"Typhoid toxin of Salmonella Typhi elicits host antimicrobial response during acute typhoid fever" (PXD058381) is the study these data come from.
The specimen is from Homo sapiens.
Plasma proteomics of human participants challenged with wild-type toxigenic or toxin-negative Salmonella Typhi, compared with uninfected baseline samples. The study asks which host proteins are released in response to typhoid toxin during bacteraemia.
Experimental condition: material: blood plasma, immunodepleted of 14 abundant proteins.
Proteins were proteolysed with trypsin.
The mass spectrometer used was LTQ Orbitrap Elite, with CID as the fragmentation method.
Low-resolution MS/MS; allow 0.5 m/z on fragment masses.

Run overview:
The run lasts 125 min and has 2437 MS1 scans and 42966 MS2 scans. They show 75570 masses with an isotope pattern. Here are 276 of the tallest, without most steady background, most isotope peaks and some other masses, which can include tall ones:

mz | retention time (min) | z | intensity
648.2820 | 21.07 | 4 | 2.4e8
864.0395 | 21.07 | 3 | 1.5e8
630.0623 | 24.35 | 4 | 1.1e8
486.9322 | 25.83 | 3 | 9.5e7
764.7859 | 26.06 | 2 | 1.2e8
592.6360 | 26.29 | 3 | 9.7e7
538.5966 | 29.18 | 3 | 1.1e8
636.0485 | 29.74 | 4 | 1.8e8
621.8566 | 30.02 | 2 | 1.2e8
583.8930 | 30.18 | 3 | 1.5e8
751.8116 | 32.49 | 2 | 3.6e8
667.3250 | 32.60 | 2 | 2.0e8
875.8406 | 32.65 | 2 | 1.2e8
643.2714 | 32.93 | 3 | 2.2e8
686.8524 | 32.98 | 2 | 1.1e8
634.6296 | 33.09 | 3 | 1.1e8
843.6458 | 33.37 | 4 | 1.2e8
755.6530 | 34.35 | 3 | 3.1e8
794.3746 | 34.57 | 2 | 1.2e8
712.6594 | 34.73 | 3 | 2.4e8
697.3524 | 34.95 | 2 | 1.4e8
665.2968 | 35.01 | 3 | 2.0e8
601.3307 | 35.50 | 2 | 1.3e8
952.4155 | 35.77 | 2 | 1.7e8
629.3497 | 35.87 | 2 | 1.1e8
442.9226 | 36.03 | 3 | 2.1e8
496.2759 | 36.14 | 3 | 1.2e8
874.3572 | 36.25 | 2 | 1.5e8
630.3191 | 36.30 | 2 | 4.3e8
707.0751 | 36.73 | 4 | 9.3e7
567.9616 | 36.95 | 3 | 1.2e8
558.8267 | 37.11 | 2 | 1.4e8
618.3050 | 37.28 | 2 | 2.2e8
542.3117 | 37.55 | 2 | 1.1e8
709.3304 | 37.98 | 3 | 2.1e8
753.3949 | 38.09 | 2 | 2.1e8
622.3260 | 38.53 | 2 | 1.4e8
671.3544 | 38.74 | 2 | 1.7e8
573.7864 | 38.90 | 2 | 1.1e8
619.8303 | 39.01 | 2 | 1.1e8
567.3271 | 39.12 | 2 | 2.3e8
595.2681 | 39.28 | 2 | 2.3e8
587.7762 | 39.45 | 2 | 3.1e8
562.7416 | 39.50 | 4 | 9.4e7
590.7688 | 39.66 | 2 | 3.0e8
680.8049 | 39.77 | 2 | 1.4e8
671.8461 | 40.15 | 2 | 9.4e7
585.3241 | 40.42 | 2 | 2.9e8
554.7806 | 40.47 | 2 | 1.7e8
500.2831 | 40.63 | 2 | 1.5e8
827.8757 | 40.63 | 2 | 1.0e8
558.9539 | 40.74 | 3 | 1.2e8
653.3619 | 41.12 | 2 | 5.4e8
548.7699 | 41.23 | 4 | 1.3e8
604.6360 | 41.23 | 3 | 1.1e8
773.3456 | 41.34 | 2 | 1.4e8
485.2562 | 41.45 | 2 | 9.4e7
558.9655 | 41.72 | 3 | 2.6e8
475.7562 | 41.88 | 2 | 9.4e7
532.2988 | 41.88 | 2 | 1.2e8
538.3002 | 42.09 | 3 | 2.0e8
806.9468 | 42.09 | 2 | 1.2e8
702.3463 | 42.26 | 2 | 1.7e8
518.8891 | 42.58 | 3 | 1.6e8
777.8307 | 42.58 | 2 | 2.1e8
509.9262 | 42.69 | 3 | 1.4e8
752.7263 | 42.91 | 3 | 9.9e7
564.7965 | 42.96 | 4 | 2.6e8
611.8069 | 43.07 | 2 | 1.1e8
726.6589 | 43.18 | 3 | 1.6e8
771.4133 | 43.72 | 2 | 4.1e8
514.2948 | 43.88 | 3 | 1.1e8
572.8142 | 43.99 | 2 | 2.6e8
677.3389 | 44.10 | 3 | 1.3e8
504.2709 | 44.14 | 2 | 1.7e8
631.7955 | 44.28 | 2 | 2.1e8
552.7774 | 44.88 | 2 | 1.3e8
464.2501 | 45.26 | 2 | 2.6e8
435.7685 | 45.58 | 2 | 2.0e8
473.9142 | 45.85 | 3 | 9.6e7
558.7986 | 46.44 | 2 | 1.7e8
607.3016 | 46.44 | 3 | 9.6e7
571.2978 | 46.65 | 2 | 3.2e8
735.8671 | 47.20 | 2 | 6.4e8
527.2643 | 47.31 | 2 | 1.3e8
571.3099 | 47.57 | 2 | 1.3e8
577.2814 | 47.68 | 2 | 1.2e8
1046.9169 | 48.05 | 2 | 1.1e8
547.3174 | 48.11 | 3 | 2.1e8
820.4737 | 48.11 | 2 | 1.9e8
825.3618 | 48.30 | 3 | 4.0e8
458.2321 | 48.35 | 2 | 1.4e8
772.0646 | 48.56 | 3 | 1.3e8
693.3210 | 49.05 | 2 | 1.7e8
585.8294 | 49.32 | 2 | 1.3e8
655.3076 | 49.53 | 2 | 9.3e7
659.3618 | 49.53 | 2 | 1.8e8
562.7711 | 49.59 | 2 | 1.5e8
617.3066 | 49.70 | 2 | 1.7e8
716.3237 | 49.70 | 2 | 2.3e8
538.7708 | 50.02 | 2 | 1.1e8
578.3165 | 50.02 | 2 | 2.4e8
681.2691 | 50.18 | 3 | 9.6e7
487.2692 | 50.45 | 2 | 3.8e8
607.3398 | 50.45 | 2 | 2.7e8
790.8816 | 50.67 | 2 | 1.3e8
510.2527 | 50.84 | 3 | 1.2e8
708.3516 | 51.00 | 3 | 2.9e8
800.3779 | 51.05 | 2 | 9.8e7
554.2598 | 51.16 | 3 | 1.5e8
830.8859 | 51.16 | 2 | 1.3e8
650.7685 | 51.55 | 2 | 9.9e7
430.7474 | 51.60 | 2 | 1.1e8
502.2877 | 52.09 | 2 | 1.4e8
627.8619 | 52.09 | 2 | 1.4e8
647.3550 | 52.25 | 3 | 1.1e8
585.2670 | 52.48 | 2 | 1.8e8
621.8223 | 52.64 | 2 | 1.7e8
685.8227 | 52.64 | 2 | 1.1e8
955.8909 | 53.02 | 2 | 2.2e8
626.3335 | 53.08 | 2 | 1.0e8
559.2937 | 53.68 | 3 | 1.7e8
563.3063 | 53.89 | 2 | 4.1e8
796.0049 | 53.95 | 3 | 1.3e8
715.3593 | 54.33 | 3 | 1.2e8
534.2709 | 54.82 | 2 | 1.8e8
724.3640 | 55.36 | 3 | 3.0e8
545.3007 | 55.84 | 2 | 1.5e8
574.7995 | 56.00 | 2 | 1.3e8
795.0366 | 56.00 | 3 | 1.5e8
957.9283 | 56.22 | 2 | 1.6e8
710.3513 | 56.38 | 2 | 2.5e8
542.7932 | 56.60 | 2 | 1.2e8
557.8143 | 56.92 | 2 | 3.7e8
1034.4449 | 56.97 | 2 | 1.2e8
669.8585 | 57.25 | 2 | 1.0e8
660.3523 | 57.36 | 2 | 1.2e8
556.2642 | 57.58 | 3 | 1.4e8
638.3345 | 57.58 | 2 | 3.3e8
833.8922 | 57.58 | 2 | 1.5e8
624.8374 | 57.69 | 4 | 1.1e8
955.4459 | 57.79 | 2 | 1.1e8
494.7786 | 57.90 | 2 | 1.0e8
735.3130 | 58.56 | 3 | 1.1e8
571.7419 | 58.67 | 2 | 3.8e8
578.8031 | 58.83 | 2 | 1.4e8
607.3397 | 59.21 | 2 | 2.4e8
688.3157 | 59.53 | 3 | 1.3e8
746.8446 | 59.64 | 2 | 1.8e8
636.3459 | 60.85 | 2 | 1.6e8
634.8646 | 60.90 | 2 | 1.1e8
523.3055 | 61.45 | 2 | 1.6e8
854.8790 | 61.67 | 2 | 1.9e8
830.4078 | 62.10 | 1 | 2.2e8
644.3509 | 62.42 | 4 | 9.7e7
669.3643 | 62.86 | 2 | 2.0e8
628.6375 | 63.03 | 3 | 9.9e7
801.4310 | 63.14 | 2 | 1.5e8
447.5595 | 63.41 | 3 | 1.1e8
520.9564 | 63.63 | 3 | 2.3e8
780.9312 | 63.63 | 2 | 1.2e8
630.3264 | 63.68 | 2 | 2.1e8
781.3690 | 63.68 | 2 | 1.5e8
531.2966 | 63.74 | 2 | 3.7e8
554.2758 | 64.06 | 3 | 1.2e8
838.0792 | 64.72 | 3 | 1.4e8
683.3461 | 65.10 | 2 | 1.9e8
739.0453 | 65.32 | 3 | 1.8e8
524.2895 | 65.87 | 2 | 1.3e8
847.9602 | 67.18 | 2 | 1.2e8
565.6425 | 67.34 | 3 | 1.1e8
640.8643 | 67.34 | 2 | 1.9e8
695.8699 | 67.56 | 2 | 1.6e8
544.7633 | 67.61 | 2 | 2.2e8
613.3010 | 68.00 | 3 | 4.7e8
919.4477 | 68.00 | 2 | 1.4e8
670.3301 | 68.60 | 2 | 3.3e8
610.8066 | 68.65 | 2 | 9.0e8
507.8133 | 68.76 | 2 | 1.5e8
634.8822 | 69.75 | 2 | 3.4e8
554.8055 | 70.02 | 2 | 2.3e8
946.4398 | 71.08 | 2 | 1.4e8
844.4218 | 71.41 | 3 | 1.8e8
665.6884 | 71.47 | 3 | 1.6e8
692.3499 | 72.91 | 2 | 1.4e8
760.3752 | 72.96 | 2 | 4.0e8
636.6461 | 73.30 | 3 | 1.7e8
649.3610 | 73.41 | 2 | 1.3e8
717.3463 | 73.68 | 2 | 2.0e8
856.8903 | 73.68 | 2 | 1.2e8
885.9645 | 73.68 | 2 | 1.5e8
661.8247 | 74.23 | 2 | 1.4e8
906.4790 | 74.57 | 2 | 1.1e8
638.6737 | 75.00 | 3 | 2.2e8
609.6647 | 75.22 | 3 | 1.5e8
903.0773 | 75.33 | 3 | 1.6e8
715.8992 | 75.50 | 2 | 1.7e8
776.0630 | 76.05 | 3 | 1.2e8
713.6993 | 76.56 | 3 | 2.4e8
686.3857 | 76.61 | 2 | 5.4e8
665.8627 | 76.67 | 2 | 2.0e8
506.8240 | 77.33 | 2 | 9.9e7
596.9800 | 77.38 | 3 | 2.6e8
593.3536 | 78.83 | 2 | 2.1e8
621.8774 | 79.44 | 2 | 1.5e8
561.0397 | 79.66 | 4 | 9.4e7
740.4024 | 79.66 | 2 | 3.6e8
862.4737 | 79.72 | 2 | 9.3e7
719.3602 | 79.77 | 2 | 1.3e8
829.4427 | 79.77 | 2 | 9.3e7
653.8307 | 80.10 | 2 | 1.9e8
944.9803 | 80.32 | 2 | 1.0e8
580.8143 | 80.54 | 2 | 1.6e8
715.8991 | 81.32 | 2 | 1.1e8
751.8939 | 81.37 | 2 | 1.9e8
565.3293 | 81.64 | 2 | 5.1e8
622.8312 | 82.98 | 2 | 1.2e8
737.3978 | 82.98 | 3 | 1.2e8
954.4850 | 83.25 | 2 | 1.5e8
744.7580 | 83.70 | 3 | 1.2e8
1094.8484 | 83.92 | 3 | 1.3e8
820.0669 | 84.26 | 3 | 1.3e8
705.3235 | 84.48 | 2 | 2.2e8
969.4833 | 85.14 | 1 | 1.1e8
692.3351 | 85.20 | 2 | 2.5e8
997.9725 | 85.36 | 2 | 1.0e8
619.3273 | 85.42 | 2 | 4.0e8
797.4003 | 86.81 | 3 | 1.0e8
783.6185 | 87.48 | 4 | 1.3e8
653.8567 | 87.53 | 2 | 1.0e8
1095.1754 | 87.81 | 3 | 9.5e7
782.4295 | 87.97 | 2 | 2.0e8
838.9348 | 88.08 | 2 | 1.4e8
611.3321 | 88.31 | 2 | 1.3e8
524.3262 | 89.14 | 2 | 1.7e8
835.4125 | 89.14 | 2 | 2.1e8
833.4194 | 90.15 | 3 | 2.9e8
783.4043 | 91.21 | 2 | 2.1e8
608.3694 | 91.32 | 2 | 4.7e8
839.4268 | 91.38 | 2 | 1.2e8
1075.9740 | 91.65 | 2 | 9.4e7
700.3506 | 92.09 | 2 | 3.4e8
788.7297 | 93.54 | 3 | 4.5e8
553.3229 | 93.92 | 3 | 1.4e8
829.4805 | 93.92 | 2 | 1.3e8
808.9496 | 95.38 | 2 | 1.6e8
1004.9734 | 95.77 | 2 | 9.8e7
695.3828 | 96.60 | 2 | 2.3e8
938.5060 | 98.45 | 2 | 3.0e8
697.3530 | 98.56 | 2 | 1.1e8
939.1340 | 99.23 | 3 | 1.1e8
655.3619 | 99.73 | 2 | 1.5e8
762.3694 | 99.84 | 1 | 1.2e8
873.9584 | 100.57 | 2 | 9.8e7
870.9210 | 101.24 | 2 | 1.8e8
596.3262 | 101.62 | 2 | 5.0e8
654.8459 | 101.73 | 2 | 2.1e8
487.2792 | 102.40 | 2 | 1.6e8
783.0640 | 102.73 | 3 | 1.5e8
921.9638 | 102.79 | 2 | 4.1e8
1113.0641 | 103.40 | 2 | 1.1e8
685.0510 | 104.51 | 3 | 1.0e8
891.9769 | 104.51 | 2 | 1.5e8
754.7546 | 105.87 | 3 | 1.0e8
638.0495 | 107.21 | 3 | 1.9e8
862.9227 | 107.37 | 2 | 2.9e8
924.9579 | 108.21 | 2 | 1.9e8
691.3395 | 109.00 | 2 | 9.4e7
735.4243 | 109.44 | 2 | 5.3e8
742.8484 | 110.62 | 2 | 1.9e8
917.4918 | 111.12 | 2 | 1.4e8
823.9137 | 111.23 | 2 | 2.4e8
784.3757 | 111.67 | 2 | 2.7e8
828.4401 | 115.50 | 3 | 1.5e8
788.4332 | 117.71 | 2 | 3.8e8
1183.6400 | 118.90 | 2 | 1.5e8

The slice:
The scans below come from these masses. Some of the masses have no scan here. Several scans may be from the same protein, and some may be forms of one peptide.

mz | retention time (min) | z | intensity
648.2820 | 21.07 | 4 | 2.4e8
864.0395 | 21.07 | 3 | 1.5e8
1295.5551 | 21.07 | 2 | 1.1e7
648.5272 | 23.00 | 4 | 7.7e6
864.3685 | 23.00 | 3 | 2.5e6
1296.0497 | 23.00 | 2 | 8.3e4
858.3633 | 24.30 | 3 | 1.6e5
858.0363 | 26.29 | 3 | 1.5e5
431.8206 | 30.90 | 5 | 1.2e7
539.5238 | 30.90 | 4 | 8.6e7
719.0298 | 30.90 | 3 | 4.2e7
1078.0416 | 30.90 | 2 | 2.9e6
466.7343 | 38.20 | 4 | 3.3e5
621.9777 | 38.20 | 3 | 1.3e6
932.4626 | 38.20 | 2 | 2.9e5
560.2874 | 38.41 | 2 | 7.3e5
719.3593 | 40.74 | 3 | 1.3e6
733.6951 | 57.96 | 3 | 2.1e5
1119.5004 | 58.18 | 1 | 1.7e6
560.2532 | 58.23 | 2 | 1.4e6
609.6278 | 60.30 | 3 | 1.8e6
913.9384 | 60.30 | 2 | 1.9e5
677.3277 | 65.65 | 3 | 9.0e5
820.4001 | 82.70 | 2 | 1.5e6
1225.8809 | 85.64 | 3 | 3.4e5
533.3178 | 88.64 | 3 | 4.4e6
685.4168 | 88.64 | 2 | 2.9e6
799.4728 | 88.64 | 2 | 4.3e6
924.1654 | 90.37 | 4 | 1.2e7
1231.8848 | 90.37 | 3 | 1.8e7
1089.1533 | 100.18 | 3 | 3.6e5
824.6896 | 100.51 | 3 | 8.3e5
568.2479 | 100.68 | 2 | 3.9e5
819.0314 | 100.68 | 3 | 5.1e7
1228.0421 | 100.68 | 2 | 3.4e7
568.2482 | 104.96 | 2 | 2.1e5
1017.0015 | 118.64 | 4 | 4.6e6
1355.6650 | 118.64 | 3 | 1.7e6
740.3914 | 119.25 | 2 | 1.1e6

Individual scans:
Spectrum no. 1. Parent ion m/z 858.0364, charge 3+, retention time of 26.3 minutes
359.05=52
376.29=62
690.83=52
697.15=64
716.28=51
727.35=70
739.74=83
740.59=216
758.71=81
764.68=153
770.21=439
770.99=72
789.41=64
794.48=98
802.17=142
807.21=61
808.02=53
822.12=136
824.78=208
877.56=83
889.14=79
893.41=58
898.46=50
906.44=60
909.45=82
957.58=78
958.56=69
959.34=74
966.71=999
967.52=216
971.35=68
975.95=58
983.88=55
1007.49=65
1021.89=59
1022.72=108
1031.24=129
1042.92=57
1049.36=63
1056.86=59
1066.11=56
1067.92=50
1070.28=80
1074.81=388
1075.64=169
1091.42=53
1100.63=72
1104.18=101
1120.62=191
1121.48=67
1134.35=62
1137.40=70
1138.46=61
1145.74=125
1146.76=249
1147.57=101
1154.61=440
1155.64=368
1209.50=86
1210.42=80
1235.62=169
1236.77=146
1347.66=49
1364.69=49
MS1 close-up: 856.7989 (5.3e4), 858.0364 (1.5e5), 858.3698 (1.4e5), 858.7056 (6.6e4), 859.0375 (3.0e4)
Possible peptides:
1. TYC[+57.0215]SEPEKVDKD[-18.0106]NEDFQESNR: 0.35
2. TYC[+57.0215]SEPEKVDKDNED[-18.0106]FQESNR: 0.30
3. TYC[+57.0215]SEPEKVDKDNEDFQE[-18.0106]SNR: 0.10
Protein: Ceruloplasmin (CP, P00450), if the peptide is right
Identified fragments (best match): 966.71 y16^2, 1154.61 y19^2, 770.21 y19^3, 1074.81 y18^2, 824.78 y20^3, 1235.62 y10, 1236.77 y10 13C, 1031.24 y17^2, 1145.74 y19-H2O^2, 1209.50 b10, 739.74 y12^2, 1210.42 b10 13C, 1007.49 y8-NH3, 789.41 y13^2, 376.29 y3

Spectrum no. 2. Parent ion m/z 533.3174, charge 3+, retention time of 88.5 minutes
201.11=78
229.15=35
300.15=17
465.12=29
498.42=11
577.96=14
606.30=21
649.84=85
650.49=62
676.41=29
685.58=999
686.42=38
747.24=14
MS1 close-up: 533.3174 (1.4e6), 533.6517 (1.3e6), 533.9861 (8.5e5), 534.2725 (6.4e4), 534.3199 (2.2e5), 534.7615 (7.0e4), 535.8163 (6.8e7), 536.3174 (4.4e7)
Possible peptides:
1. DIASGLIGPLIIC[+57.0215]KK: 0.90
Protein: Ceruloplasmin (CP, P00450)
Identified fragments: 685.58 y13^2, 649.84 y12^2, 201.11 a2, 229.15 b2, 676.41 y13-H2O^2, 465.12 y8^2, 606.30 y11^2, 300.15 b3

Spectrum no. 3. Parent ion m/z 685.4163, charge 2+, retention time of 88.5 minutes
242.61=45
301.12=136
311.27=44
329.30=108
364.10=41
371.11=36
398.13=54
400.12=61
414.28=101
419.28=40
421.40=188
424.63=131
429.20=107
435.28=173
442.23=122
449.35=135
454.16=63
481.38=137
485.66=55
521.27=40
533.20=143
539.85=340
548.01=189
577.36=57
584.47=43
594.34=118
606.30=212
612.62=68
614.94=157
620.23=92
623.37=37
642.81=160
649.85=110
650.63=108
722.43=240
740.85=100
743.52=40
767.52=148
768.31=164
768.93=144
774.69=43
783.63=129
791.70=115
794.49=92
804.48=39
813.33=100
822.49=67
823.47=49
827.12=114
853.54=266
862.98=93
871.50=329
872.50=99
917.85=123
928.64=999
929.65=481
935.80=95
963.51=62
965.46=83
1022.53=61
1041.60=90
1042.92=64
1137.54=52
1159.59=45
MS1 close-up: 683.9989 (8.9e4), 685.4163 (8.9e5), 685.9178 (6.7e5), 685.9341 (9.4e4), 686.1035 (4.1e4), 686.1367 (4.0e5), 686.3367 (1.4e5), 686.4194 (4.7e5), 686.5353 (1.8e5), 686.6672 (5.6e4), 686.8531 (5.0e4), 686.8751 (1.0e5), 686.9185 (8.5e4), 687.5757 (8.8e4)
Possible peptides:
1. ASGLIGPLIIC[+57.0215]KK: 0.99
Protein: Ceruloplasmin (CP, P00450)
Identified fragments: 928.64 y8, 929.65 y8 13C, 871.50 y7, 606.30 y11^2, 435.28 y3, 481.38 b6-H2O, 301.12 a4, 442.23 b5, 649.85 y12^2, 329.30 b4, 414.28 a5, 872.50 y7 13C, 1041.60 y9, 822.49 b9, 1137.54 y10-NH3, 311.27 b4-H2O, 521.27 y9^2, 804.48 b9-H2O

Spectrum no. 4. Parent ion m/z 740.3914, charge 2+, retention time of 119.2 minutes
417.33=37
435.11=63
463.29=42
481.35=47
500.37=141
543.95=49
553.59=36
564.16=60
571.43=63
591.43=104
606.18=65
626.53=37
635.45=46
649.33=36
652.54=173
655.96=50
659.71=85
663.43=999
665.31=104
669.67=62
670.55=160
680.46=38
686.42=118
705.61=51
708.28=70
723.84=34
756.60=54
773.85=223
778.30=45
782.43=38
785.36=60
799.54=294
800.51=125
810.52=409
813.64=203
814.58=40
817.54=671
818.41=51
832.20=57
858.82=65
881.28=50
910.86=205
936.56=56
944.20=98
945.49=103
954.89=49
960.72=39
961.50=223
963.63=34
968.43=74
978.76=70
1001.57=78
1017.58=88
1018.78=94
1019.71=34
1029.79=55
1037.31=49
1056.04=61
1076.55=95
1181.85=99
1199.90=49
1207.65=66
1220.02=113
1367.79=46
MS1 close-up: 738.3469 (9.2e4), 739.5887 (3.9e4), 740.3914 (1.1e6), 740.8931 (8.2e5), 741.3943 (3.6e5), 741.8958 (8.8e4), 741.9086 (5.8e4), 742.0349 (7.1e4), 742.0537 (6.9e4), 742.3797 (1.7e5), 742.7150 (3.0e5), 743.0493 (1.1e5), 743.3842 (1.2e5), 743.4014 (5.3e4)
Possible peptides:
1. IDTINLFPATLFD: 0.80
Protein: Ceruloplasmin (CP, P00450), if the peptide is right
Identified fragments: 663.43 y6, 817.54 b7, 810.52 y7, 799.54 b7-H2O, 652.54 b6-H2O, 670.55 b6, 1181.85 b11-H2O, 818.41 b7 13C, 1199.90 b11

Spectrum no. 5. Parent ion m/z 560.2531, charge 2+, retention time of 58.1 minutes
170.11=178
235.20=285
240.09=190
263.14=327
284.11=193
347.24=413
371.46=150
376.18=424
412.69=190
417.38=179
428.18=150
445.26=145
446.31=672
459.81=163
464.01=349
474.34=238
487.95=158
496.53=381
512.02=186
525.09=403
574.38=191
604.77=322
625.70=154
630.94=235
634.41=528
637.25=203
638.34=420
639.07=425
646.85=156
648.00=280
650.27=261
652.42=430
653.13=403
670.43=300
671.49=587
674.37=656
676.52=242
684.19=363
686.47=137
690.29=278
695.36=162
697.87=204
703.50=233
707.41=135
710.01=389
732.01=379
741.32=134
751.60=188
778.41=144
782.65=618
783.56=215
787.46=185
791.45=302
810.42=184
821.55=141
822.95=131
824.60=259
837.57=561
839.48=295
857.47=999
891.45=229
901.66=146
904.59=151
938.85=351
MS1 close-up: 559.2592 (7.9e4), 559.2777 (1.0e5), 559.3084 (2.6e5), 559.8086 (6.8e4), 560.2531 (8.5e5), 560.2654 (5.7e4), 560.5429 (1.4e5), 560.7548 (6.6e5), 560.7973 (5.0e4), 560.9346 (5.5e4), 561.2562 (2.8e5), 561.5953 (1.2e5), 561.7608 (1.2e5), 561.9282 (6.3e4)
Possible peptides:
1. VYPGEQYTY: 0.98
Protein: Ceruloplasmin (CP, P00450)
Identified fragments: 857.47 y7, 446.31 y3, 674.37 b6, 837.57 b7, 263.14 b2, 839.48 y7-H2O, 235.20 a2, 703.50 y5, 574.38 y4, 417.38 b4, 428.18 y3-H2O

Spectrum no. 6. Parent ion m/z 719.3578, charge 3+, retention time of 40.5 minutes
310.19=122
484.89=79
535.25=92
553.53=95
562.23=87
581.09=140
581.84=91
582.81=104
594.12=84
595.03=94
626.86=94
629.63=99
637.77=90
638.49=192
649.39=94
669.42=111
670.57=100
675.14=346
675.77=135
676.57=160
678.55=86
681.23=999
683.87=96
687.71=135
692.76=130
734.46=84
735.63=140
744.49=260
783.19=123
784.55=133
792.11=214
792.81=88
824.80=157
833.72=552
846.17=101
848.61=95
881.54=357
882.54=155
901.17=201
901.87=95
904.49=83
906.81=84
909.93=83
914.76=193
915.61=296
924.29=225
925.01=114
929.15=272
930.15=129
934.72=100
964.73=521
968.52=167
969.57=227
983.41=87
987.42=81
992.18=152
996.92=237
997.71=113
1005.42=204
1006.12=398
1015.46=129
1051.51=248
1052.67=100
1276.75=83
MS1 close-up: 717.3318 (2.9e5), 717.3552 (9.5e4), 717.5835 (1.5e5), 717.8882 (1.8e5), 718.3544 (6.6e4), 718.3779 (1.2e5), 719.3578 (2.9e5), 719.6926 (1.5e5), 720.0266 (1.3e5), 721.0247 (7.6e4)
Possible peptides:
1. N[+0.9840]LASRPYTFHSHGITYYK: 0.90
Protein: Ceruloplasmin (CP, P00450)
Identified fragments: 681.23 y17^3, 833.72 b15-H2O^2, 964.73 y16^2, 881.54 y7, 929.15 y15^2, 744.49 y6, 1051.51 b9, 924.29 b16^2, 792.11 b14^2, 1005.42 b17^2, 638.49 b11^2, 968.52 y8, 882.54 y7 13C, 735.63 b13^2, 310.19 y2, 1052.67 b9 13C, 553.53 y9^2, 626.86 y10^2, 595.03 b10^2, 904.49 b8, 484.89 y8^2

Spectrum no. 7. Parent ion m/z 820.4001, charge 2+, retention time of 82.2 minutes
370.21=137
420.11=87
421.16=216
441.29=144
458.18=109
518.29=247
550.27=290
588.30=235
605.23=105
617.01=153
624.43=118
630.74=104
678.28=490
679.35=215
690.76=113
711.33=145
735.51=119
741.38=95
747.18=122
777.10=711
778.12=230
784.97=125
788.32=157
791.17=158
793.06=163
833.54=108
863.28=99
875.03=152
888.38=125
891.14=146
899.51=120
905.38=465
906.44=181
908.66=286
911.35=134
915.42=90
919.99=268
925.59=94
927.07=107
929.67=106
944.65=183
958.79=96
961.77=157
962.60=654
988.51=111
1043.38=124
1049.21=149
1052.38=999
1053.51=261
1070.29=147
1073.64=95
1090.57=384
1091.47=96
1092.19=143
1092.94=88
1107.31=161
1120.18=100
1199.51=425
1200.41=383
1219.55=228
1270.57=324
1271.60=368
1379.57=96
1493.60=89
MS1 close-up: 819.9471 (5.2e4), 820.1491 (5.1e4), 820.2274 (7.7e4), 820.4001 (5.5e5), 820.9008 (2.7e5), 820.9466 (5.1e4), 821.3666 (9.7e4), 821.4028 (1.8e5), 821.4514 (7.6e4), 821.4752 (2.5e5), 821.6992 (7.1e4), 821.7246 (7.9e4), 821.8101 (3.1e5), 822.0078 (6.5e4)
Possible peptides:
1. AGLQAFFQVQEC[+57.0215]NK: 0.99
Protein: Ceruloplasmin (CP, P00450)
Identified fragments: 1052.38 y8, 962.60 b9, 678.28 y5, 905.38 y7, 1199.51 y9, 1090.57 b10, 1200.41 y9 13C, 1270.57 y10, 550.27 y4, 1053.51 y8 13C, 588.30 b6, 1219.55 b11, 421.16 y3, 679.35 y5 13C, 906.44 y7 13C, 441.29 b5, 370.21 b4, 784.97 y13^2, 888.38 y7-NH3, 735.51 b7, 863.28 b8, 1091.47 b10 13C, 1379.57 b12, 1493.60 b13

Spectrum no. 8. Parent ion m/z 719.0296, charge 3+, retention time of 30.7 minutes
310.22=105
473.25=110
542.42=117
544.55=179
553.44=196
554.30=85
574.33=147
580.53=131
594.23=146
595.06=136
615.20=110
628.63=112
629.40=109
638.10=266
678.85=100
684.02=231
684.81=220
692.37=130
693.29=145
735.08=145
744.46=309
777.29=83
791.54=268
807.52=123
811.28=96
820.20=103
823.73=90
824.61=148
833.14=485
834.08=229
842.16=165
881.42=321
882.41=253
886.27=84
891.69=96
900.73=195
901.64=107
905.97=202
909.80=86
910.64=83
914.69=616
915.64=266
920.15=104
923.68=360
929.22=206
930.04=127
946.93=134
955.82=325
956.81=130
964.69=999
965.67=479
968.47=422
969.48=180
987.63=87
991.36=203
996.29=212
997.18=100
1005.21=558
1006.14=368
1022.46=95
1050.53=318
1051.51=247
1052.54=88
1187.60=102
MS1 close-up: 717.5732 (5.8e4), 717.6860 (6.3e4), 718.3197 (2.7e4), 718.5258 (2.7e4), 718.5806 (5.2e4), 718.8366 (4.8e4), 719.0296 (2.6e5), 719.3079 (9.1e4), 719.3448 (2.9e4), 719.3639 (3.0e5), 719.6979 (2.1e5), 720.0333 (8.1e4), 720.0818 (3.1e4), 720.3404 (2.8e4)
Relative to scan 6, the neutral mass is about 0.98 Da lighter. The peaks in common include scan 6's b17^2, y2, y6, y7, y8, y9^2, y15^2 and y16^2.
Possible peptides:
1. NLASRPYTFHSHGITYYK: 0.99
Protein: Ceruloplasmin (CP, P00450)
Identified fragments: 964.69 y16^2, 914.69 b16-H2O^2, 1005.21 b17^2, 833.14 b15-H2O^2, 968.47 y8, 923.68 b16^2, 881.42 y7, 1050.53 b9, 744.46 y6, 791.54 b14^2, 638.10 b11^2, 1051.51 b9 13C, 929.22 y15^2, 553.44 y9^2, 969.48 y8 13C, 842.16 b15^2, 574.33 y4, 594.23 b10^2, 735.08 b13^2, 807.52 y13^2, 542.42 b5, 473.25 y3, 310.22 y2, 1187.60 b10

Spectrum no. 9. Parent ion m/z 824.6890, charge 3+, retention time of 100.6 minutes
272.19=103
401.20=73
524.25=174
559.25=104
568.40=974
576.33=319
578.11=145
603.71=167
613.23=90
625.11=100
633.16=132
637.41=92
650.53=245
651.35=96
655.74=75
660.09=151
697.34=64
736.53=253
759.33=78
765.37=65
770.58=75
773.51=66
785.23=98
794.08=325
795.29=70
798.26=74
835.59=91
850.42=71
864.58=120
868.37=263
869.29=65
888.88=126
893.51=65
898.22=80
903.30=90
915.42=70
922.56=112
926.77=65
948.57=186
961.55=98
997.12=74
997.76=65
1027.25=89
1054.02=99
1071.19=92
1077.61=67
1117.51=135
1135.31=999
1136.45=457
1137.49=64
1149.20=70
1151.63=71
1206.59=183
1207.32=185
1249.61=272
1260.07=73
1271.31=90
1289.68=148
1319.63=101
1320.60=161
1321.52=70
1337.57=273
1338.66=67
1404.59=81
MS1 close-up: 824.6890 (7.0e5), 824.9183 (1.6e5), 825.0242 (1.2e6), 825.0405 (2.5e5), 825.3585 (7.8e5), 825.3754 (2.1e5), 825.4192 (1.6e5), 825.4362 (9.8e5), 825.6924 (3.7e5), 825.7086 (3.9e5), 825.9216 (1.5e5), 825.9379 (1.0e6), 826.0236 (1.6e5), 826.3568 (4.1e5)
Possible peptides:
1. M[+15.9949]YSVN[+0.9840]GYTFGSLPGLSMC[+57.0215]AEDR: 0.40
Protein: Ceruloplasmin (CP, P00450), if the peptide is right
Identified fragments: 1135.31 y10, 568.40 y10^2, 1136.45 y10 13C, 794.08 b15-H2O^2, 1337.57 b12, 868.37 y7, 1206.59 b11-H2O, 603.71 b11-H2O^2, 1117.51 y10-H2O, 633.16 y5-NH3, 272.19 y2-H2O, 1319.63 b12-H2O, 625.11 y11^2, 613.23 b11^2, 770.58 y14^2, 401.20 y3-H2O, 850.42 y7-H2O, 915.42 b8-H2O, 1338.66 b12 13C, 869.29 y7 13C, 893.51 y16-H2O^2

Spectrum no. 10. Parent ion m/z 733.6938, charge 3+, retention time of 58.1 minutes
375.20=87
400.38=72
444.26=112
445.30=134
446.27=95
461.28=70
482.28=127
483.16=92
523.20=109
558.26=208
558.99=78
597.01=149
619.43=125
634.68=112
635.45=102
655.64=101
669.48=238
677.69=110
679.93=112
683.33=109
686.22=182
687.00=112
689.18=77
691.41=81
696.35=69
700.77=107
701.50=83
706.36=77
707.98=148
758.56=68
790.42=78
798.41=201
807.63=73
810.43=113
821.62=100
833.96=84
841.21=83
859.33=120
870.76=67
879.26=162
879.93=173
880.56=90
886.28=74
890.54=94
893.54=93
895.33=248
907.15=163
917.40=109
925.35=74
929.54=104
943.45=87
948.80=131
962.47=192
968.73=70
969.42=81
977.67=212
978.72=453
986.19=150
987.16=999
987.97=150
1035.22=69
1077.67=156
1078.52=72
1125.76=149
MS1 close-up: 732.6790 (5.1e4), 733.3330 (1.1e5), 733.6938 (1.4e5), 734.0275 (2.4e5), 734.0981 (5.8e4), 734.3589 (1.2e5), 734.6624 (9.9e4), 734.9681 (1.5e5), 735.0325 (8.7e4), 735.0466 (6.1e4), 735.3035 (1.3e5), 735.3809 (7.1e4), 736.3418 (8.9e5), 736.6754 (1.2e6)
Possible peptides:
1. LISVDTEHS[+27.9949]NIYLQNGPDR: 0.35
2. LIS[+27.9949]VDTEHSNIYLQNGPDR: 0.30
3. [+27.9949]-LISVDTEHSNIYLQNGPDR: 0.15
Protein: Ceruloplasmin (CP, P00450), if the peptide is right
Identified fragments (best match): 987.16 y17^2, 978.72 y17-NH3^2, 895.33 b8, 558.26 y5, 962.47 y8, 686.22 y6, 907.15 b16^2, 619.43 b11^2, 444.26 y4, 700.77 b12^2, 821.62 b14^2, 943.45 y16^2, 400.38 y7^2, 758.56 b7

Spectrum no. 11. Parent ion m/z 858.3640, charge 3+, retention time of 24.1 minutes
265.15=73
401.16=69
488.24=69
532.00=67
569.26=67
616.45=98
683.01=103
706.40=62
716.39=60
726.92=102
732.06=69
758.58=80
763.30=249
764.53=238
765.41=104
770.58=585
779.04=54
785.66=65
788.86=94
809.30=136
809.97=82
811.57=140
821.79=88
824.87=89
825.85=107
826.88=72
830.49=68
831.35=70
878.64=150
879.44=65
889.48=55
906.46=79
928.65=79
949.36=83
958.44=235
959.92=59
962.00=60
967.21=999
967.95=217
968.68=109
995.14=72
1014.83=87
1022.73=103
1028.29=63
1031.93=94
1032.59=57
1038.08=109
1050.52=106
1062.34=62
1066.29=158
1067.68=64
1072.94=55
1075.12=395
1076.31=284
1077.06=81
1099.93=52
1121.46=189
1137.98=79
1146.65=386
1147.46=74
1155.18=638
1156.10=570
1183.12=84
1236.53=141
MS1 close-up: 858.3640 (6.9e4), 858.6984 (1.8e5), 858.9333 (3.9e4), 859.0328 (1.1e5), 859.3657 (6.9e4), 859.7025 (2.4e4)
Possible peptides:
1. TYC[+57.0215]SEPEKVDKDNEDFQESN[-17.0265]R: 0.55
2. TYC[+57.0215]SEPEKVDKDNEDFQ[-17.0265]ESNR: 0.15
Protein: Ceruloplasmin (CP, P00450), if the peptide is right
Identified fragments (best match): 967.21 y16^2, 1155.18 y19^2, 770.58 y19^3, 1075.12 y18^2, 763.30 y6, 1121.46 y9, 878.64 y7, 1236.53 y10 or y20^2, 683.01 y11^2, 726.92 b12^2, 616.45 y5, 1031.93 y17^2, 824.87 y20^3, 265.15 b2, 488.24 y4

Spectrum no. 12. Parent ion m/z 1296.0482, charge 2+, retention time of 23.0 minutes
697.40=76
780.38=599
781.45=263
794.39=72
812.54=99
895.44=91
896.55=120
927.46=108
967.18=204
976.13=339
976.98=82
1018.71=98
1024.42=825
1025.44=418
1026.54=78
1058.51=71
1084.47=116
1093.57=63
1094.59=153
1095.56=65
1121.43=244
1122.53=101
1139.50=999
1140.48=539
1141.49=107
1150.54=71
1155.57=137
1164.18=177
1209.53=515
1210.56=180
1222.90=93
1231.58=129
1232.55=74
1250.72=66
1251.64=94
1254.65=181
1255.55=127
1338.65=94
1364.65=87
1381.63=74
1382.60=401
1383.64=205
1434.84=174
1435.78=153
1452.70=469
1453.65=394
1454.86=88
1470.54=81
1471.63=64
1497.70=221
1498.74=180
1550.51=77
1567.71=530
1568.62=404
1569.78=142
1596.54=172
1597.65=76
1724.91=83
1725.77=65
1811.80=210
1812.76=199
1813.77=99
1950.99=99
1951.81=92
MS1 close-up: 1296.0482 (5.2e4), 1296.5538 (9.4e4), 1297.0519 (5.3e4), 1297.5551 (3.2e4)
Possible peptides:
1. TYC[+57.0215]SEPEKVDKDN[+0.9840]EDFQESNR: 0.98
Protein: Ceruloplasmin (CP, P00450)
Identified fragments: 1139.50 y9, 1024.42 y8, 780.38 y6, 1140.48 y9 13C, 1567.71 b13, 1209.53 b10, 1452.70 b12, 1025.44 y8 13C, 1568.62 b13 13C, 1382.60 y11, 1453.65 b12 13C, 976.13 y16^2, 781.45 y6 13C, 1121.43 y9-H2O, 1497.70 y12, 1811.80 b15, 1383.64 y11 13C, 1812.76 b15 13C, 1254.65 y10, 1498.74 y12 13C, 1210.56 b10 13C, 1164.18 y19^2, 1094.59 b9, 1255.55 y10 13C, 1084.47 y18^2, 927.46 y15^2, 1122.53 y9-H2O 13C, 1950.99 y16, 1951.81 y16 13C, 895.44 y7, 1364.65 y11-H2O, 1724.91 y14, 1725.77 y14 13C, 1095.56 b9 13C

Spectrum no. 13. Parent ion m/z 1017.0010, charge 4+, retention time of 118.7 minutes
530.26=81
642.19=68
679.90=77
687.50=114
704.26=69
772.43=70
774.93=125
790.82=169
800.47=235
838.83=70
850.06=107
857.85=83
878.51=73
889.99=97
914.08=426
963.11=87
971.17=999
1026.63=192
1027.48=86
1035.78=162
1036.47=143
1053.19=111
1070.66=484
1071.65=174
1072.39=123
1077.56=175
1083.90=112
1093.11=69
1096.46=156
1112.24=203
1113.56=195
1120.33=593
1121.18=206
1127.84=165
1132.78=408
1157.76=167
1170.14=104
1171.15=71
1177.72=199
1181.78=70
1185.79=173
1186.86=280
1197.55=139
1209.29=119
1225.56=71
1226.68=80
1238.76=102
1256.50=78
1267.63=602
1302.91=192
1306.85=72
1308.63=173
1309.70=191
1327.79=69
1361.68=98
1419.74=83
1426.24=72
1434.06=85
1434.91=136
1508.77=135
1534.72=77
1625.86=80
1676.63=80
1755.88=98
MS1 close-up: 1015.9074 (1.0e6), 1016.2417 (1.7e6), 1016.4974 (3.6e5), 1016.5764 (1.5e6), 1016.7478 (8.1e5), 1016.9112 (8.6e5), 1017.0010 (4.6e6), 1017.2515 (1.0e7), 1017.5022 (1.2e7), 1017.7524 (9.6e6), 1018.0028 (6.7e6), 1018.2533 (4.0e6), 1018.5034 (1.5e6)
Possible peptides:
1. IDTINLFPATLFDAYMVAQNPGEWMLSC[+57.0215]QNLNHLK: 0.90
Protein: Ceruloplasmin (CP, P00450)
Identified fragments: 971.17 y16^2, 1120.33 y19^2 or b20^2, 1070.66 y18^2, 914.08 y15^2 or b16^2, 1132.78 y29^3, 800.47 b7-NH3, 1113.56 y9, 1302.91 y22^2, 1026.63 y8, 1185.79 y20^2, 790.82 y20^3, 1096.46 y9-NH3, 1197.55 b22^2, 1083.90 y28^3, 1027.48 y8 13C, 1434.06 y24^2, 1226.68 y10, 1181.78 b11-H2O, 772.43 y12^2

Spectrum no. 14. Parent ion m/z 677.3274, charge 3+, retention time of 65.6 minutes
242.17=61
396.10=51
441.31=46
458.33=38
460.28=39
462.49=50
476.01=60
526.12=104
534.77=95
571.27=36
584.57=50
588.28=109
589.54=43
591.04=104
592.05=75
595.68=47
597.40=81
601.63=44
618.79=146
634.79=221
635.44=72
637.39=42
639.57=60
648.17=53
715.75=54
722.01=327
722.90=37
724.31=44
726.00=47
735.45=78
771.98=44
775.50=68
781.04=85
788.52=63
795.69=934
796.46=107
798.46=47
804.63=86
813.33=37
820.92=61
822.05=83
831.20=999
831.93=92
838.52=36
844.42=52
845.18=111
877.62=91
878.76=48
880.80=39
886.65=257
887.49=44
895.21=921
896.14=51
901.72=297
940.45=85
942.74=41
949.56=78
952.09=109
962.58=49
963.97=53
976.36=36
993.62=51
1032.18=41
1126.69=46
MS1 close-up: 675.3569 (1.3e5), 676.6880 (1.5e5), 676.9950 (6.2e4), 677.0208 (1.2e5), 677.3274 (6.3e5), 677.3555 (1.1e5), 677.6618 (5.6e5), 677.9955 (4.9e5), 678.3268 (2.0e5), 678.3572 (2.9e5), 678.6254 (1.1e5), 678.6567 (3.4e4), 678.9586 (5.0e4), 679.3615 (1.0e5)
Relative to scan 7, this peptide measures about 390.17 Da heavier. Shared peaks include that scan's b5, b6, b7 and b9. Shifted by that mass: that scan's y4 to 940.45 (y8 here).
Possible peptides:
1. AGLQAFFQVQEC[+57.0215]N[+0.9840]KSSSK: 0.85
2. AGLQAFFQVQ[+0.9840]EC[+57.0215]NKSSSK: 0.05
Protein: Ceruloplasmin (CP, P00450)
Identified fragments (best match): 831.20 y14^2, 795.69 y13^2, 895.21 y15^2, 722.01 y12^2, 634.79 y16^3, 588.28 b6, 534.77 y9^2, 940.45 y8, 822.05 y14-H2O^2, 597.40 y15^3, 735.45 b7, 242.17 b3, 584.57 y10^2, 962.58 b9, 441.31 b5, 571.27 b6-NH3

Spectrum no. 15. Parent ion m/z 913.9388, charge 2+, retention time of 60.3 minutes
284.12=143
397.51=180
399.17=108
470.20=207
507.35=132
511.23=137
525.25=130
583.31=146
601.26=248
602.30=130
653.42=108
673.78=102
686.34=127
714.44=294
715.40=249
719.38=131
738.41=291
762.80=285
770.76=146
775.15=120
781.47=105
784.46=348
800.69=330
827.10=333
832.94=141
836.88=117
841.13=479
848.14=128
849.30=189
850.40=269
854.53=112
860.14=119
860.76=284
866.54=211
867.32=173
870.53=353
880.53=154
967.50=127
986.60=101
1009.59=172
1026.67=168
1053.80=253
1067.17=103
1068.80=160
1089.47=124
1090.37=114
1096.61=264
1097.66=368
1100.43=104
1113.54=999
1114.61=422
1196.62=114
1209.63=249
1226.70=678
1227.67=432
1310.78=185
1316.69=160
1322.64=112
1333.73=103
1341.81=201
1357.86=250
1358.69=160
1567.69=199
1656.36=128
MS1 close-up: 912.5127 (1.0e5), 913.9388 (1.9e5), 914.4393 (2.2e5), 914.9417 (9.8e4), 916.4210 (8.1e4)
Relative to scan 13, this peptide measures about 2238.11 Da lighter. Shared peaks include that scan's y8, y9 and y10.
Possible peptides:
1. PGEWMLSC[+57.0215]QNLNHLK: 0.99
Protein: Ceruloplasmin (CP, P00450)
Identified fragments: 1113.54 y9, 1226.70 y10, 841.13 b14^2, 1227.67 y10 13C, 1114.61 y9 13C, 784.46 b13^2, 714.44 b6, 738.41 y6, 1209.63 y10-NH3, 601.26 b5, 866.54 y7, 470.20 b4, 1567.69 b13, 1026.67 y8, 1316.69 b11, 583.31 b5-H2O, 284.12 b3, 511.23 y4, 602.30 b5 13C, 686.34 a6, 1089.47 b9, 836.88 y13^2

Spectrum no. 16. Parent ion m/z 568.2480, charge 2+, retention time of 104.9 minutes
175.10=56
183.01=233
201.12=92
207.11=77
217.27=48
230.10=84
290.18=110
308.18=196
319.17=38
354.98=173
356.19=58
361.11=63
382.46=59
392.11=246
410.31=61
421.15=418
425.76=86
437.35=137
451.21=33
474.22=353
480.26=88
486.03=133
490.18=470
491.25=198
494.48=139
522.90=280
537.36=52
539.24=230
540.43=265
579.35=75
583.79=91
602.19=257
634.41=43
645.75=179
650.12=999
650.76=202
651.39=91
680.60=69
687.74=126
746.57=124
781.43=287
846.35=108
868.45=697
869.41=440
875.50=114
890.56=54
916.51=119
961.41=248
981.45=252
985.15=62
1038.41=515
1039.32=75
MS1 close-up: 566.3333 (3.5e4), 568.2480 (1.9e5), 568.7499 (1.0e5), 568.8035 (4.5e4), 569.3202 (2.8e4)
Possible peptides:
1. PGLSMC[+57.0215]AEDR: 0.99
Protein: Ceruloplasmin (CP, P00450)
Identified fragments: 650.12 y5, 868.45 y7, 1038.41 y9, 490.18 y4, 869.41 y7 13C, 781.43 y6, 981.45 y8, 961.41 b9, 491.25 y4 13C, 354.98 b4, 486.03 b5, 290.18 y2, 846.35 b8, 1039.32 y9 13C, 175.10 y1

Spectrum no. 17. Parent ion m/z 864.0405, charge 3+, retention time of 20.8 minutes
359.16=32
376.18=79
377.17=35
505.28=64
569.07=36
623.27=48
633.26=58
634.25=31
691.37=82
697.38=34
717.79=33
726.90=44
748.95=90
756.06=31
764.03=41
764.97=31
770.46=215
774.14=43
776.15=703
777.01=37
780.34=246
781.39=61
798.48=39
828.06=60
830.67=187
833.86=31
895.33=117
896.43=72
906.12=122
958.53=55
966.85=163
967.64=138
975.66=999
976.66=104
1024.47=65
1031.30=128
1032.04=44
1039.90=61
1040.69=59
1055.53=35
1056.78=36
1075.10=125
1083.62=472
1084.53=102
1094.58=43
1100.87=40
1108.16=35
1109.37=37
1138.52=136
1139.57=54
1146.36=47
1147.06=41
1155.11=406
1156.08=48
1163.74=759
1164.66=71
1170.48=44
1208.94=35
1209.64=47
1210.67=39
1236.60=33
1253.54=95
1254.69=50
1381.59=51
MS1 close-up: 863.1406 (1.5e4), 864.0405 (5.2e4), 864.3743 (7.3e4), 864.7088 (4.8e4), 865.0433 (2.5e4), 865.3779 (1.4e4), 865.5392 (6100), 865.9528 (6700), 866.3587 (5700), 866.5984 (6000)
Against scan 12, the neutral mass is about 0.98 Da lighter. Recurring here: scan 12's b9, b10, y6, y7, y8, y16^2 and y19^2.
Possible peptides:
1. TYC[+57.0215]SEPEKVDKDNEDFQESNR: 0.99
Protein: Ceruloplasmin (CP, P00450)
Identified fragments: 975.66 y16^2, 1163.74 y19^2, 776.15 y19^3, 1083.62 y18^2, 780.34 y6, 830.67 y20^3, 1138.52 y9, 1031.30 y17-H2O^2 or y17-NH3^2, 906.12 b15^2, 895.33 y7, 1253.54 y10, 748.95 y12^2, 691.37 y11^2, 376.18 y3, 896.43 y7 13C, 1024.47 y8, 505.28 y4, 781.39 y6 13C, 633.26 y5, 1139.57 y9 13C, 1381.59 y11, 1254.69 y10 13C, 623.27 b5-H2O, 1209.64 b10, 726.90 b12^2, 1094.58 b9, 1210.67 b10 13C, 798.48 y13^2, 1108.16 b18^2, 359.16 y3-NH3, 634.25 y5 13C

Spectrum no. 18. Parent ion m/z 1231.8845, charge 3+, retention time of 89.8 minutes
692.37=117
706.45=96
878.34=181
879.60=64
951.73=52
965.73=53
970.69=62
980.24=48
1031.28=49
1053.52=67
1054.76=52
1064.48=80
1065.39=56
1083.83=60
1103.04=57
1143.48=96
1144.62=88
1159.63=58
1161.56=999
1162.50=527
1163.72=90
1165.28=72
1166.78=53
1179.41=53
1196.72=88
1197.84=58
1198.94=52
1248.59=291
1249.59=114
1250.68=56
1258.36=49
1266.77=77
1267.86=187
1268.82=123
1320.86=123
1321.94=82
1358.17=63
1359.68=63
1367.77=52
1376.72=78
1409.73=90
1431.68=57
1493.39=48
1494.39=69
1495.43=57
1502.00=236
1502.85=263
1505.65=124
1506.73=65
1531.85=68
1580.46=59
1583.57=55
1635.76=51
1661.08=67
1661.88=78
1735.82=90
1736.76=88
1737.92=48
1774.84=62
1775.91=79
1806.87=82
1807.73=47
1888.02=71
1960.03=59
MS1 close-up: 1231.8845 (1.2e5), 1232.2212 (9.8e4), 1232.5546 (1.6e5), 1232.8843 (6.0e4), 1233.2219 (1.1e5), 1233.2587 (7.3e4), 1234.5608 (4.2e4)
Possible peptides:
1. ADDKVYPGEQYTYMLLATEEQSPGEGDGNC[+57.0215]VTR: 0.99
Protein: Ceruloplasmin (CP, P00450)
Identified fragments: 1161.56 y11, 1162.50 y11 13C, 1248.59 y12, 1502.00 y27^2, 878.34 y8, 1505.65 y14, 692.37 b6, 706.45 y6, 1143.48 y11-H2O, 1735.82 y16, 1736.76 y16 13C, 1806.87 y17, 1064.48 y10, 1775.91 b15 13C, 1661.88 b14, 1376.72 y13, 1266.77 b11, 1888.02 b16, 1506.73 y14 13C, 1774.84 b15, 1580.46 b29^2, 1159.63 b20^2, 1065.39 y10 13C, 1367.77 b12, 980.24 b17^2, 1807.73 y17 13C

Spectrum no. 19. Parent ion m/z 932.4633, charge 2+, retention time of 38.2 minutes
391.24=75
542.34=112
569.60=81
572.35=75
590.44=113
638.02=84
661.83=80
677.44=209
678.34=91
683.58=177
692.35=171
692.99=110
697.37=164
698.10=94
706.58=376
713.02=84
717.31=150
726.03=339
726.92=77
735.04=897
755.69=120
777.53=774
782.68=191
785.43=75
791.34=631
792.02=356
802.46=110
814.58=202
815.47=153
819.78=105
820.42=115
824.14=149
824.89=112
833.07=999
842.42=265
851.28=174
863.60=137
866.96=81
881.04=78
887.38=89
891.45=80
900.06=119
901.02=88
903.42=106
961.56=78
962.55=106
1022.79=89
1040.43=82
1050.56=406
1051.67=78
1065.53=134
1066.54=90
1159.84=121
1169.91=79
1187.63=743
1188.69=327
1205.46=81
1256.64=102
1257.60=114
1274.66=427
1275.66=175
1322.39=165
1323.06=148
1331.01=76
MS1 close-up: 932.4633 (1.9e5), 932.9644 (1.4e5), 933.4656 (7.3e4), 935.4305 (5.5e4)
Relative to scan 8, this peptide measures about 291.15 Da lighter. Shared peaks include scan 8's b5, b9, b10, b11^2, b13^2 and b14^2. Moved by the same mass, divided by the ion's charge: that scan's y7 to 590.44 (y5 here), y8 to 677.44 (y6 here), y13^2 to 661.83 (y11^2 here).
Possible peptides:
1. NLASRPYTFHSHGITY: 0.99
Protein: Ceruloplasmin (CP, P00450)
Identified fragments: 735.04 b13^2, 1187.63 b10, 791.34 b14^2, 1274.66 b11, 1050.56 b9, 706.58 b12^2, 1188.69 b10 13C, 677.44 y6, 814.58 y7, 1275.66 b11 13C, 1257.60 b11-NH3, 590.44 y5, 542.34 b5, 802.46 b7, 903.42 b8, 1256.64 b11-H2O, 678.34 y6 13C, 638.02 b11^2, 661.83 y11^2, 961.56 y8, 1051.67 b9 13C, 785.43 b7-NH3, 572.35 y5-H2O

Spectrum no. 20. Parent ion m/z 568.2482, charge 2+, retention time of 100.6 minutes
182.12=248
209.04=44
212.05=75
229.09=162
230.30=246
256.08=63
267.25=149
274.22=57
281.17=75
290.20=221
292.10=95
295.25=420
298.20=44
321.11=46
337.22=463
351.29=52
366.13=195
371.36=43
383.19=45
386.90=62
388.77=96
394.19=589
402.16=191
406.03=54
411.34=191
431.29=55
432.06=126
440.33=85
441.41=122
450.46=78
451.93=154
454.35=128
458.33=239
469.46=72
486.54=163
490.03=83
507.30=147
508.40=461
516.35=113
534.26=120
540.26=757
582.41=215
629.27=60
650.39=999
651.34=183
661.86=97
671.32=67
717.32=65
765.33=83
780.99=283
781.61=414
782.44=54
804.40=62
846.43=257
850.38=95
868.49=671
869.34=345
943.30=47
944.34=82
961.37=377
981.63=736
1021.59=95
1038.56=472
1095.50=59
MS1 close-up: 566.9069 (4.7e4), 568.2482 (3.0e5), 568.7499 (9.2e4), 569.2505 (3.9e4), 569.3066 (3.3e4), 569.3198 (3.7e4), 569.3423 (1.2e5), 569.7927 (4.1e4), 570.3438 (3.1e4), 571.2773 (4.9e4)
Same precursor as scan 16, but 4 min earlier. Recurring here: that scan's b8, b9, y2, y5, y6, y7, y8 and y9.
Possible peptides:
1. PGLSMC[+57.0215]AEDR: 0.99
Protein: Ceruloplasmin (CP, P00450)
Identified fragments: 650.39 y5, 981.63 y8, 868.49 y7, 1038.56 y9, 337.22 b4-H2O, 781.61 y6, 961.37 b9, 869.34 y7 13C, 846.43 b8, 458.33 a5, 290.20 y2, 651.34 y5 13C, 486.54 b5, 1021.59 y9-NH3, 850.38 y7-H2O, 717.32 b7, 782.44 y6 13C, 943.30 b9-H2O

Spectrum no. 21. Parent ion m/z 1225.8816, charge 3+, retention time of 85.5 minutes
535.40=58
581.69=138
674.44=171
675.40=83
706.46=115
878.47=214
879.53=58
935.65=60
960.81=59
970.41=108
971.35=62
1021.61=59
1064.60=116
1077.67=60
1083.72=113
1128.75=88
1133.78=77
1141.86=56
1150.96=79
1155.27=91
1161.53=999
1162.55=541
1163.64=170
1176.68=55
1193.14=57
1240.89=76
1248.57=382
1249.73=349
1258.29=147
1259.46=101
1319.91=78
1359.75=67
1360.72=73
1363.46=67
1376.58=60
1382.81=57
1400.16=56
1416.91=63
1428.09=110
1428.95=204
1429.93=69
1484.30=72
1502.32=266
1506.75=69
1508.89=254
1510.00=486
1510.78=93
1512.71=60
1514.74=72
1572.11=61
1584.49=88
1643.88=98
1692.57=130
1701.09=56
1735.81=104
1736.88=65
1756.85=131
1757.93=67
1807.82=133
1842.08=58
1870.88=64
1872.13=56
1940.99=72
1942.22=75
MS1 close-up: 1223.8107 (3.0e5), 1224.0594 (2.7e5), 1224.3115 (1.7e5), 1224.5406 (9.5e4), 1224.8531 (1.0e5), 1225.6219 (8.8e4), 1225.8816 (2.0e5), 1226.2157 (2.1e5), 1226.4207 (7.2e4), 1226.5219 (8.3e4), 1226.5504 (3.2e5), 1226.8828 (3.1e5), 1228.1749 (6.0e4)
Possible peptides:
1. AD[-18.0106]DKVYPGEQYTYMLLATEEQSPGEGDGNC[+57.0215]VTR: 0.40
2. ADD[-18.0106]KVYPGEQYTYMLLATEEQSPGEGDGNC[+57.0215]VTR: 0.40
3. ADDKVYPGEQYT[-18.0106]YMLLATEEQSPGEGDGNC[+57.0215]VTR: 0.05
Protein: Ceruloplasmin (CP, P00450)
Identified fragments (best match): 1161.53 y11, 1162.55 y11 13C, 1248.57 y12, 1249.73 y12 13C, 878.47 y8, 674.44 b6, 1258.29 b22^2, 1756.85 b15, 1064.60 y10, 706.46 y6, 1428.09 b26^2, 1735.81 y16, 1643.88 b14, 1155.27 y21-H2O^2, 1940.99 b17, 1757.93 b15 13C, 1736.88 y16 13C, 935.65 b16^2, 1376.58 y13, 1512.71 b13, 1021.61 b18^2, 535.40 y4, 879.53 y8 13C, 1701.09 b31^2

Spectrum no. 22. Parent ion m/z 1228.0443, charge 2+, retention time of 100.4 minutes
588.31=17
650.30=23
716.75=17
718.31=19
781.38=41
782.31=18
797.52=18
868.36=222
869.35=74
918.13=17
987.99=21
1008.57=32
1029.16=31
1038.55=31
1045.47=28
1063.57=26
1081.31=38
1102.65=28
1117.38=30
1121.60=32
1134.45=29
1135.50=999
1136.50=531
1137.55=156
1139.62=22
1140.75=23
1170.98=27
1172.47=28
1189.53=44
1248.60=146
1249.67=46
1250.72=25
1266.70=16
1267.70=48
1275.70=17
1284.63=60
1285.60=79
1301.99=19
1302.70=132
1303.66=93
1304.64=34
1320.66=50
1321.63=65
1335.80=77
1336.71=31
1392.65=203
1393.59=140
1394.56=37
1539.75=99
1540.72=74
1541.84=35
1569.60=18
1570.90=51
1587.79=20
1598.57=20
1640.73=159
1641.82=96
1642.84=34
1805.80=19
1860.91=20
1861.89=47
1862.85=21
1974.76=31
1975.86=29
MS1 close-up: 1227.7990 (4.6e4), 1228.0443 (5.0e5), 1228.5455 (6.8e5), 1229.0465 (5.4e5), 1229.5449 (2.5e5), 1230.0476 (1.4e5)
Compared with scan 20, the neutral mass is about 1319.59 Da heavier. The two peak together, so the shorter may have broken off the longer in the ion source. Recurring here: that scan's y5, y6, y7 and y9. Shifted by that mass: scan 20's b5 to 1805.80 (b17 here).
Possible peptides:
1. MYSVNGYTFGSLPGLSMC[+57.0215]AEDR: 0.99
Protein: Ceruloplasmin (CP, P00450)
Identified fragments: 1135.50 y10, 1136.50 y10 13C, 868.36 y7, 1392.65 y13, 1640.73 y15, 1248.60 y11, 1393.59 y13 13C, 1302.70 b12-H2O, 1539.75 y14, 1641.82 y15 13C, 1303.66 b12-H2O 13C, 869.35 y7 13C, 1540.72 y14 13C, 1570.90 b15-NH3, 1320.66 b12, 1249.67 y11 13C, 1189.53 b11-H2O, 781.38 y6, 1038.55 y9, 1974.76 y18, 1975.86 y18 13C, 1045.47 b9-H2O, 1063.57 b9, 650.30 y5, 987.99 y18^2, 1860.91 y17, 1587.79 b15, 1805.80 b17, 782.31 y6 13C

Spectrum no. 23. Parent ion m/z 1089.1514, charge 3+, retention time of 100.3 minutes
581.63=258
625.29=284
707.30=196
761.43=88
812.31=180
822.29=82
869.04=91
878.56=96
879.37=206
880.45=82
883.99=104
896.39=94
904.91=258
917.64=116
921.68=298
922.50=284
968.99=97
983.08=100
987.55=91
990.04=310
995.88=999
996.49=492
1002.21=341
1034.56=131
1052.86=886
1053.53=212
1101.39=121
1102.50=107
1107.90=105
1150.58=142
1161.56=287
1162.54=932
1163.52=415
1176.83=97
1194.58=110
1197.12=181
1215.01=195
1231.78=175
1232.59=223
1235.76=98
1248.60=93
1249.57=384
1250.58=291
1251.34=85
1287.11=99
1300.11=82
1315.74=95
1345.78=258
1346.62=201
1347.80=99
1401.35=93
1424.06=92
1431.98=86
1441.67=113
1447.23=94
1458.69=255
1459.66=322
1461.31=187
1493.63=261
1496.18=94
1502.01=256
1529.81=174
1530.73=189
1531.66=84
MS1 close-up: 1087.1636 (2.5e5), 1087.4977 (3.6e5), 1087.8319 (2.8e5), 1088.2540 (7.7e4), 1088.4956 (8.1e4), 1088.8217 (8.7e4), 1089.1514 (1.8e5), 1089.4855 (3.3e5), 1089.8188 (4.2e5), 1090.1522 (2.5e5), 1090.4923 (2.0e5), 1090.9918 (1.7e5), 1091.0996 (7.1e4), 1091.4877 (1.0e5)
Possible peptides:
1. VYPGEQYTYMLLATEEQSPGEGDGN[+0.9840]C[+57.0215]VTR: 0.40
Protein: Ceruloplasmin (CP, P00450), if the peptide is right
Identified fragments: 1162.54 y11, 1052.86 b18^2, 1163.52 y11 13C, 1249.57 y12, 1250.58 y12 13C, 625.29 y12^2, 1345.78 b11, 1458.69 b12, 1232.59 b10, 879.37 y8, 1346.62 b11 13C, 707.30 y6, 1215.01 y22^2, 1530.73 b13 13C, 1529.81 b13, 869.04 y16^2, 822.29 y7

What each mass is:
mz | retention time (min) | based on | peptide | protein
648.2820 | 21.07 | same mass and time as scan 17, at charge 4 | TYC[+57.0215]SEPEKVDKDNEDFQESNR | CP
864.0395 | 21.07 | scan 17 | TYC[+57.0215]SEPEKVDKDNEDFQESNR | CP
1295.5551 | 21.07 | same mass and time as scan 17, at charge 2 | TYC[+57.0215]SEPEKVDKDNEDFQESNR | CP
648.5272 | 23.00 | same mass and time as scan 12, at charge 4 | TYC[+57.0215]SEPEKVDKDN[+0.9840]EDFQESNR | CP
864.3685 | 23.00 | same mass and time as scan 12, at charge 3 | TYC[+57.0215]SEPEKVDKDN[+0.9840]EDFQESNR | CP
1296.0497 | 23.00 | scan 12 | TYC[+57.0215]SEPEKVDKDN[+0.9840]EDFQESNR | CP
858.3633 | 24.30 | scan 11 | TYC[+57.0215]SEPEKVDKDNEDFQESN[-17.0265]R (uncertain) | CP, if the peptide is right
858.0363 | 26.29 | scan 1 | TYC[+57.0215]SEPEKVDKD[-18.0106]NEDFQESNR (only a guess) | CP, if the peptide is right
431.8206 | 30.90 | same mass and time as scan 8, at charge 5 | NLASRPYTFHSHGITYYK | CP
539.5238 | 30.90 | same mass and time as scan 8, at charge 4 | NLASRPYTFHSHGITYYK | CP
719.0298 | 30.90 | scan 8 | NLASRPYTFHSHGITYYK | CP
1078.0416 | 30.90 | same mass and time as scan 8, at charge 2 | NLASRPYTFHSHGITYYK | CP
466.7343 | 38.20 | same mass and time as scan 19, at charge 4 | NLASRPYTFHSHGITY | CP
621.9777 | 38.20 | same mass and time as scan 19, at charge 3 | NLASRPYTFHSHGITY | CP
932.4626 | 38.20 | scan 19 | NLASRPYTFHSHGITY | CP
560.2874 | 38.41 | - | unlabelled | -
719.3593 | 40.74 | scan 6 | N[+0.9840]LASRPYTFHSHGITYYK | CP
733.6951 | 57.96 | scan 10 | LISVDTEHS[+27.9949]NIYLQNGPDR (only a guess) | CP, if the peptide is right
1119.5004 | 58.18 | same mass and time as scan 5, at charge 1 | VYPGEQYTY | CP
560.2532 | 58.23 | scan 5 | VYPGEQYTY | CP
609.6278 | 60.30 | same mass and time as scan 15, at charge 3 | PGEWMLSC[+57.0215]QNLNHLK | CP
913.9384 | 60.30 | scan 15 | PGEWMLSC[+57.0215]QNLNHLK | CP
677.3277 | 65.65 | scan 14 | AGLQAFFQVQEC[+57.0215]N[+0.9840]KSSSK (site uncertain) | CP
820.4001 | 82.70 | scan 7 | AGLQAFFQVQEC[+57.0215]NK | CP
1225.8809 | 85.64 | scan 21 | AD[-18.0106]DKVYPGEQYTYMLLATEEQSPGEGDGNC[+57.0215]VTR (site uncertain) | CP
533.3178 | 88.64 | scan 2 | DIASGLIGPLIIC[+57.0215]KK | CP
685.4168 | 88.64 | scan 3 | ASGLIGPLIIC[+57.0215]KK | CP
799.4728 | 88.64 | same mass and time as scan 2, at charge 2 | DIASGLIGPLIIC[+57.0215]KK | CP
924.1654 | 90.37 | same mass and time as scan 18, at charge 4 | ADDKVYPGEQYTYMLLATEEQSPGEGDGNC[+57.0215]VTR | CP
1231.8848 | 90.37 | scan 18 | ADDKVYPGEQYTYMLLATEEQSPGEGDGNC[+57.0215]VTR | CP
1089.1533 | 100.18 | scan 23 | VYPGEQYTYMLLATEEQSPGEGDGN[+0.9840]C[+57.0215]VTR (only a guess) | CP, if the peptide is right
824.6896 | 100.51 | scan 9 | M[+15.9949]YSVN[+0.9840]GYTFGSLPGLSMC[+57.0215]AEDR (only a guess) | CP, if the peptide is right
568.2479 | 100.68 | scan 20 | PGLSMC[+57.0215]AEDR | CP
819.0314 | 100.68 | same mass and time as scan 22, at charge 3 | MYSVNGYTFGSLPGLSMC[+57.0215]AEDR | CP
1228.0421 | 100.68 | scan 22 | MYSVNGYTFGSLPGLSMC[+57.0215]AEDR | CP
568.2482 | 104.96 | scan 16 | PGLSMC[+57.0215]AEDR | CP
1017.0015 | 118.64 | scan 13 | IDTINLFPATLFDAYMVAQNPGEWMLSC[+57.0215]QNLNHLK | CP
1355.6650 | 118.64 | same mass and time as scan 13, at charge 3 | IDTINLFPATLFDAYMVAQNPGEWMLSC[+57.0215]QNLNHLK | CP
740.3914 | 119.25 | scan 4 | IDTINLFPATLFD (uncertain) | CP, if the peptide is right

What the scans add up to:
- Scans 2, 3, 5, 6, 7, 8, 12, 13, 14, 15, 16, 17, 18, 19, 20, 21 and 22: 13 peptides of Ceruloplasmin (CP, P00450). These scans cover residues 111-128, 145-177, 188-202, 238-280 and 311-363 of its 1065 residues. Scans 1, 4, 9, 10, 11 and 23 may belong here too.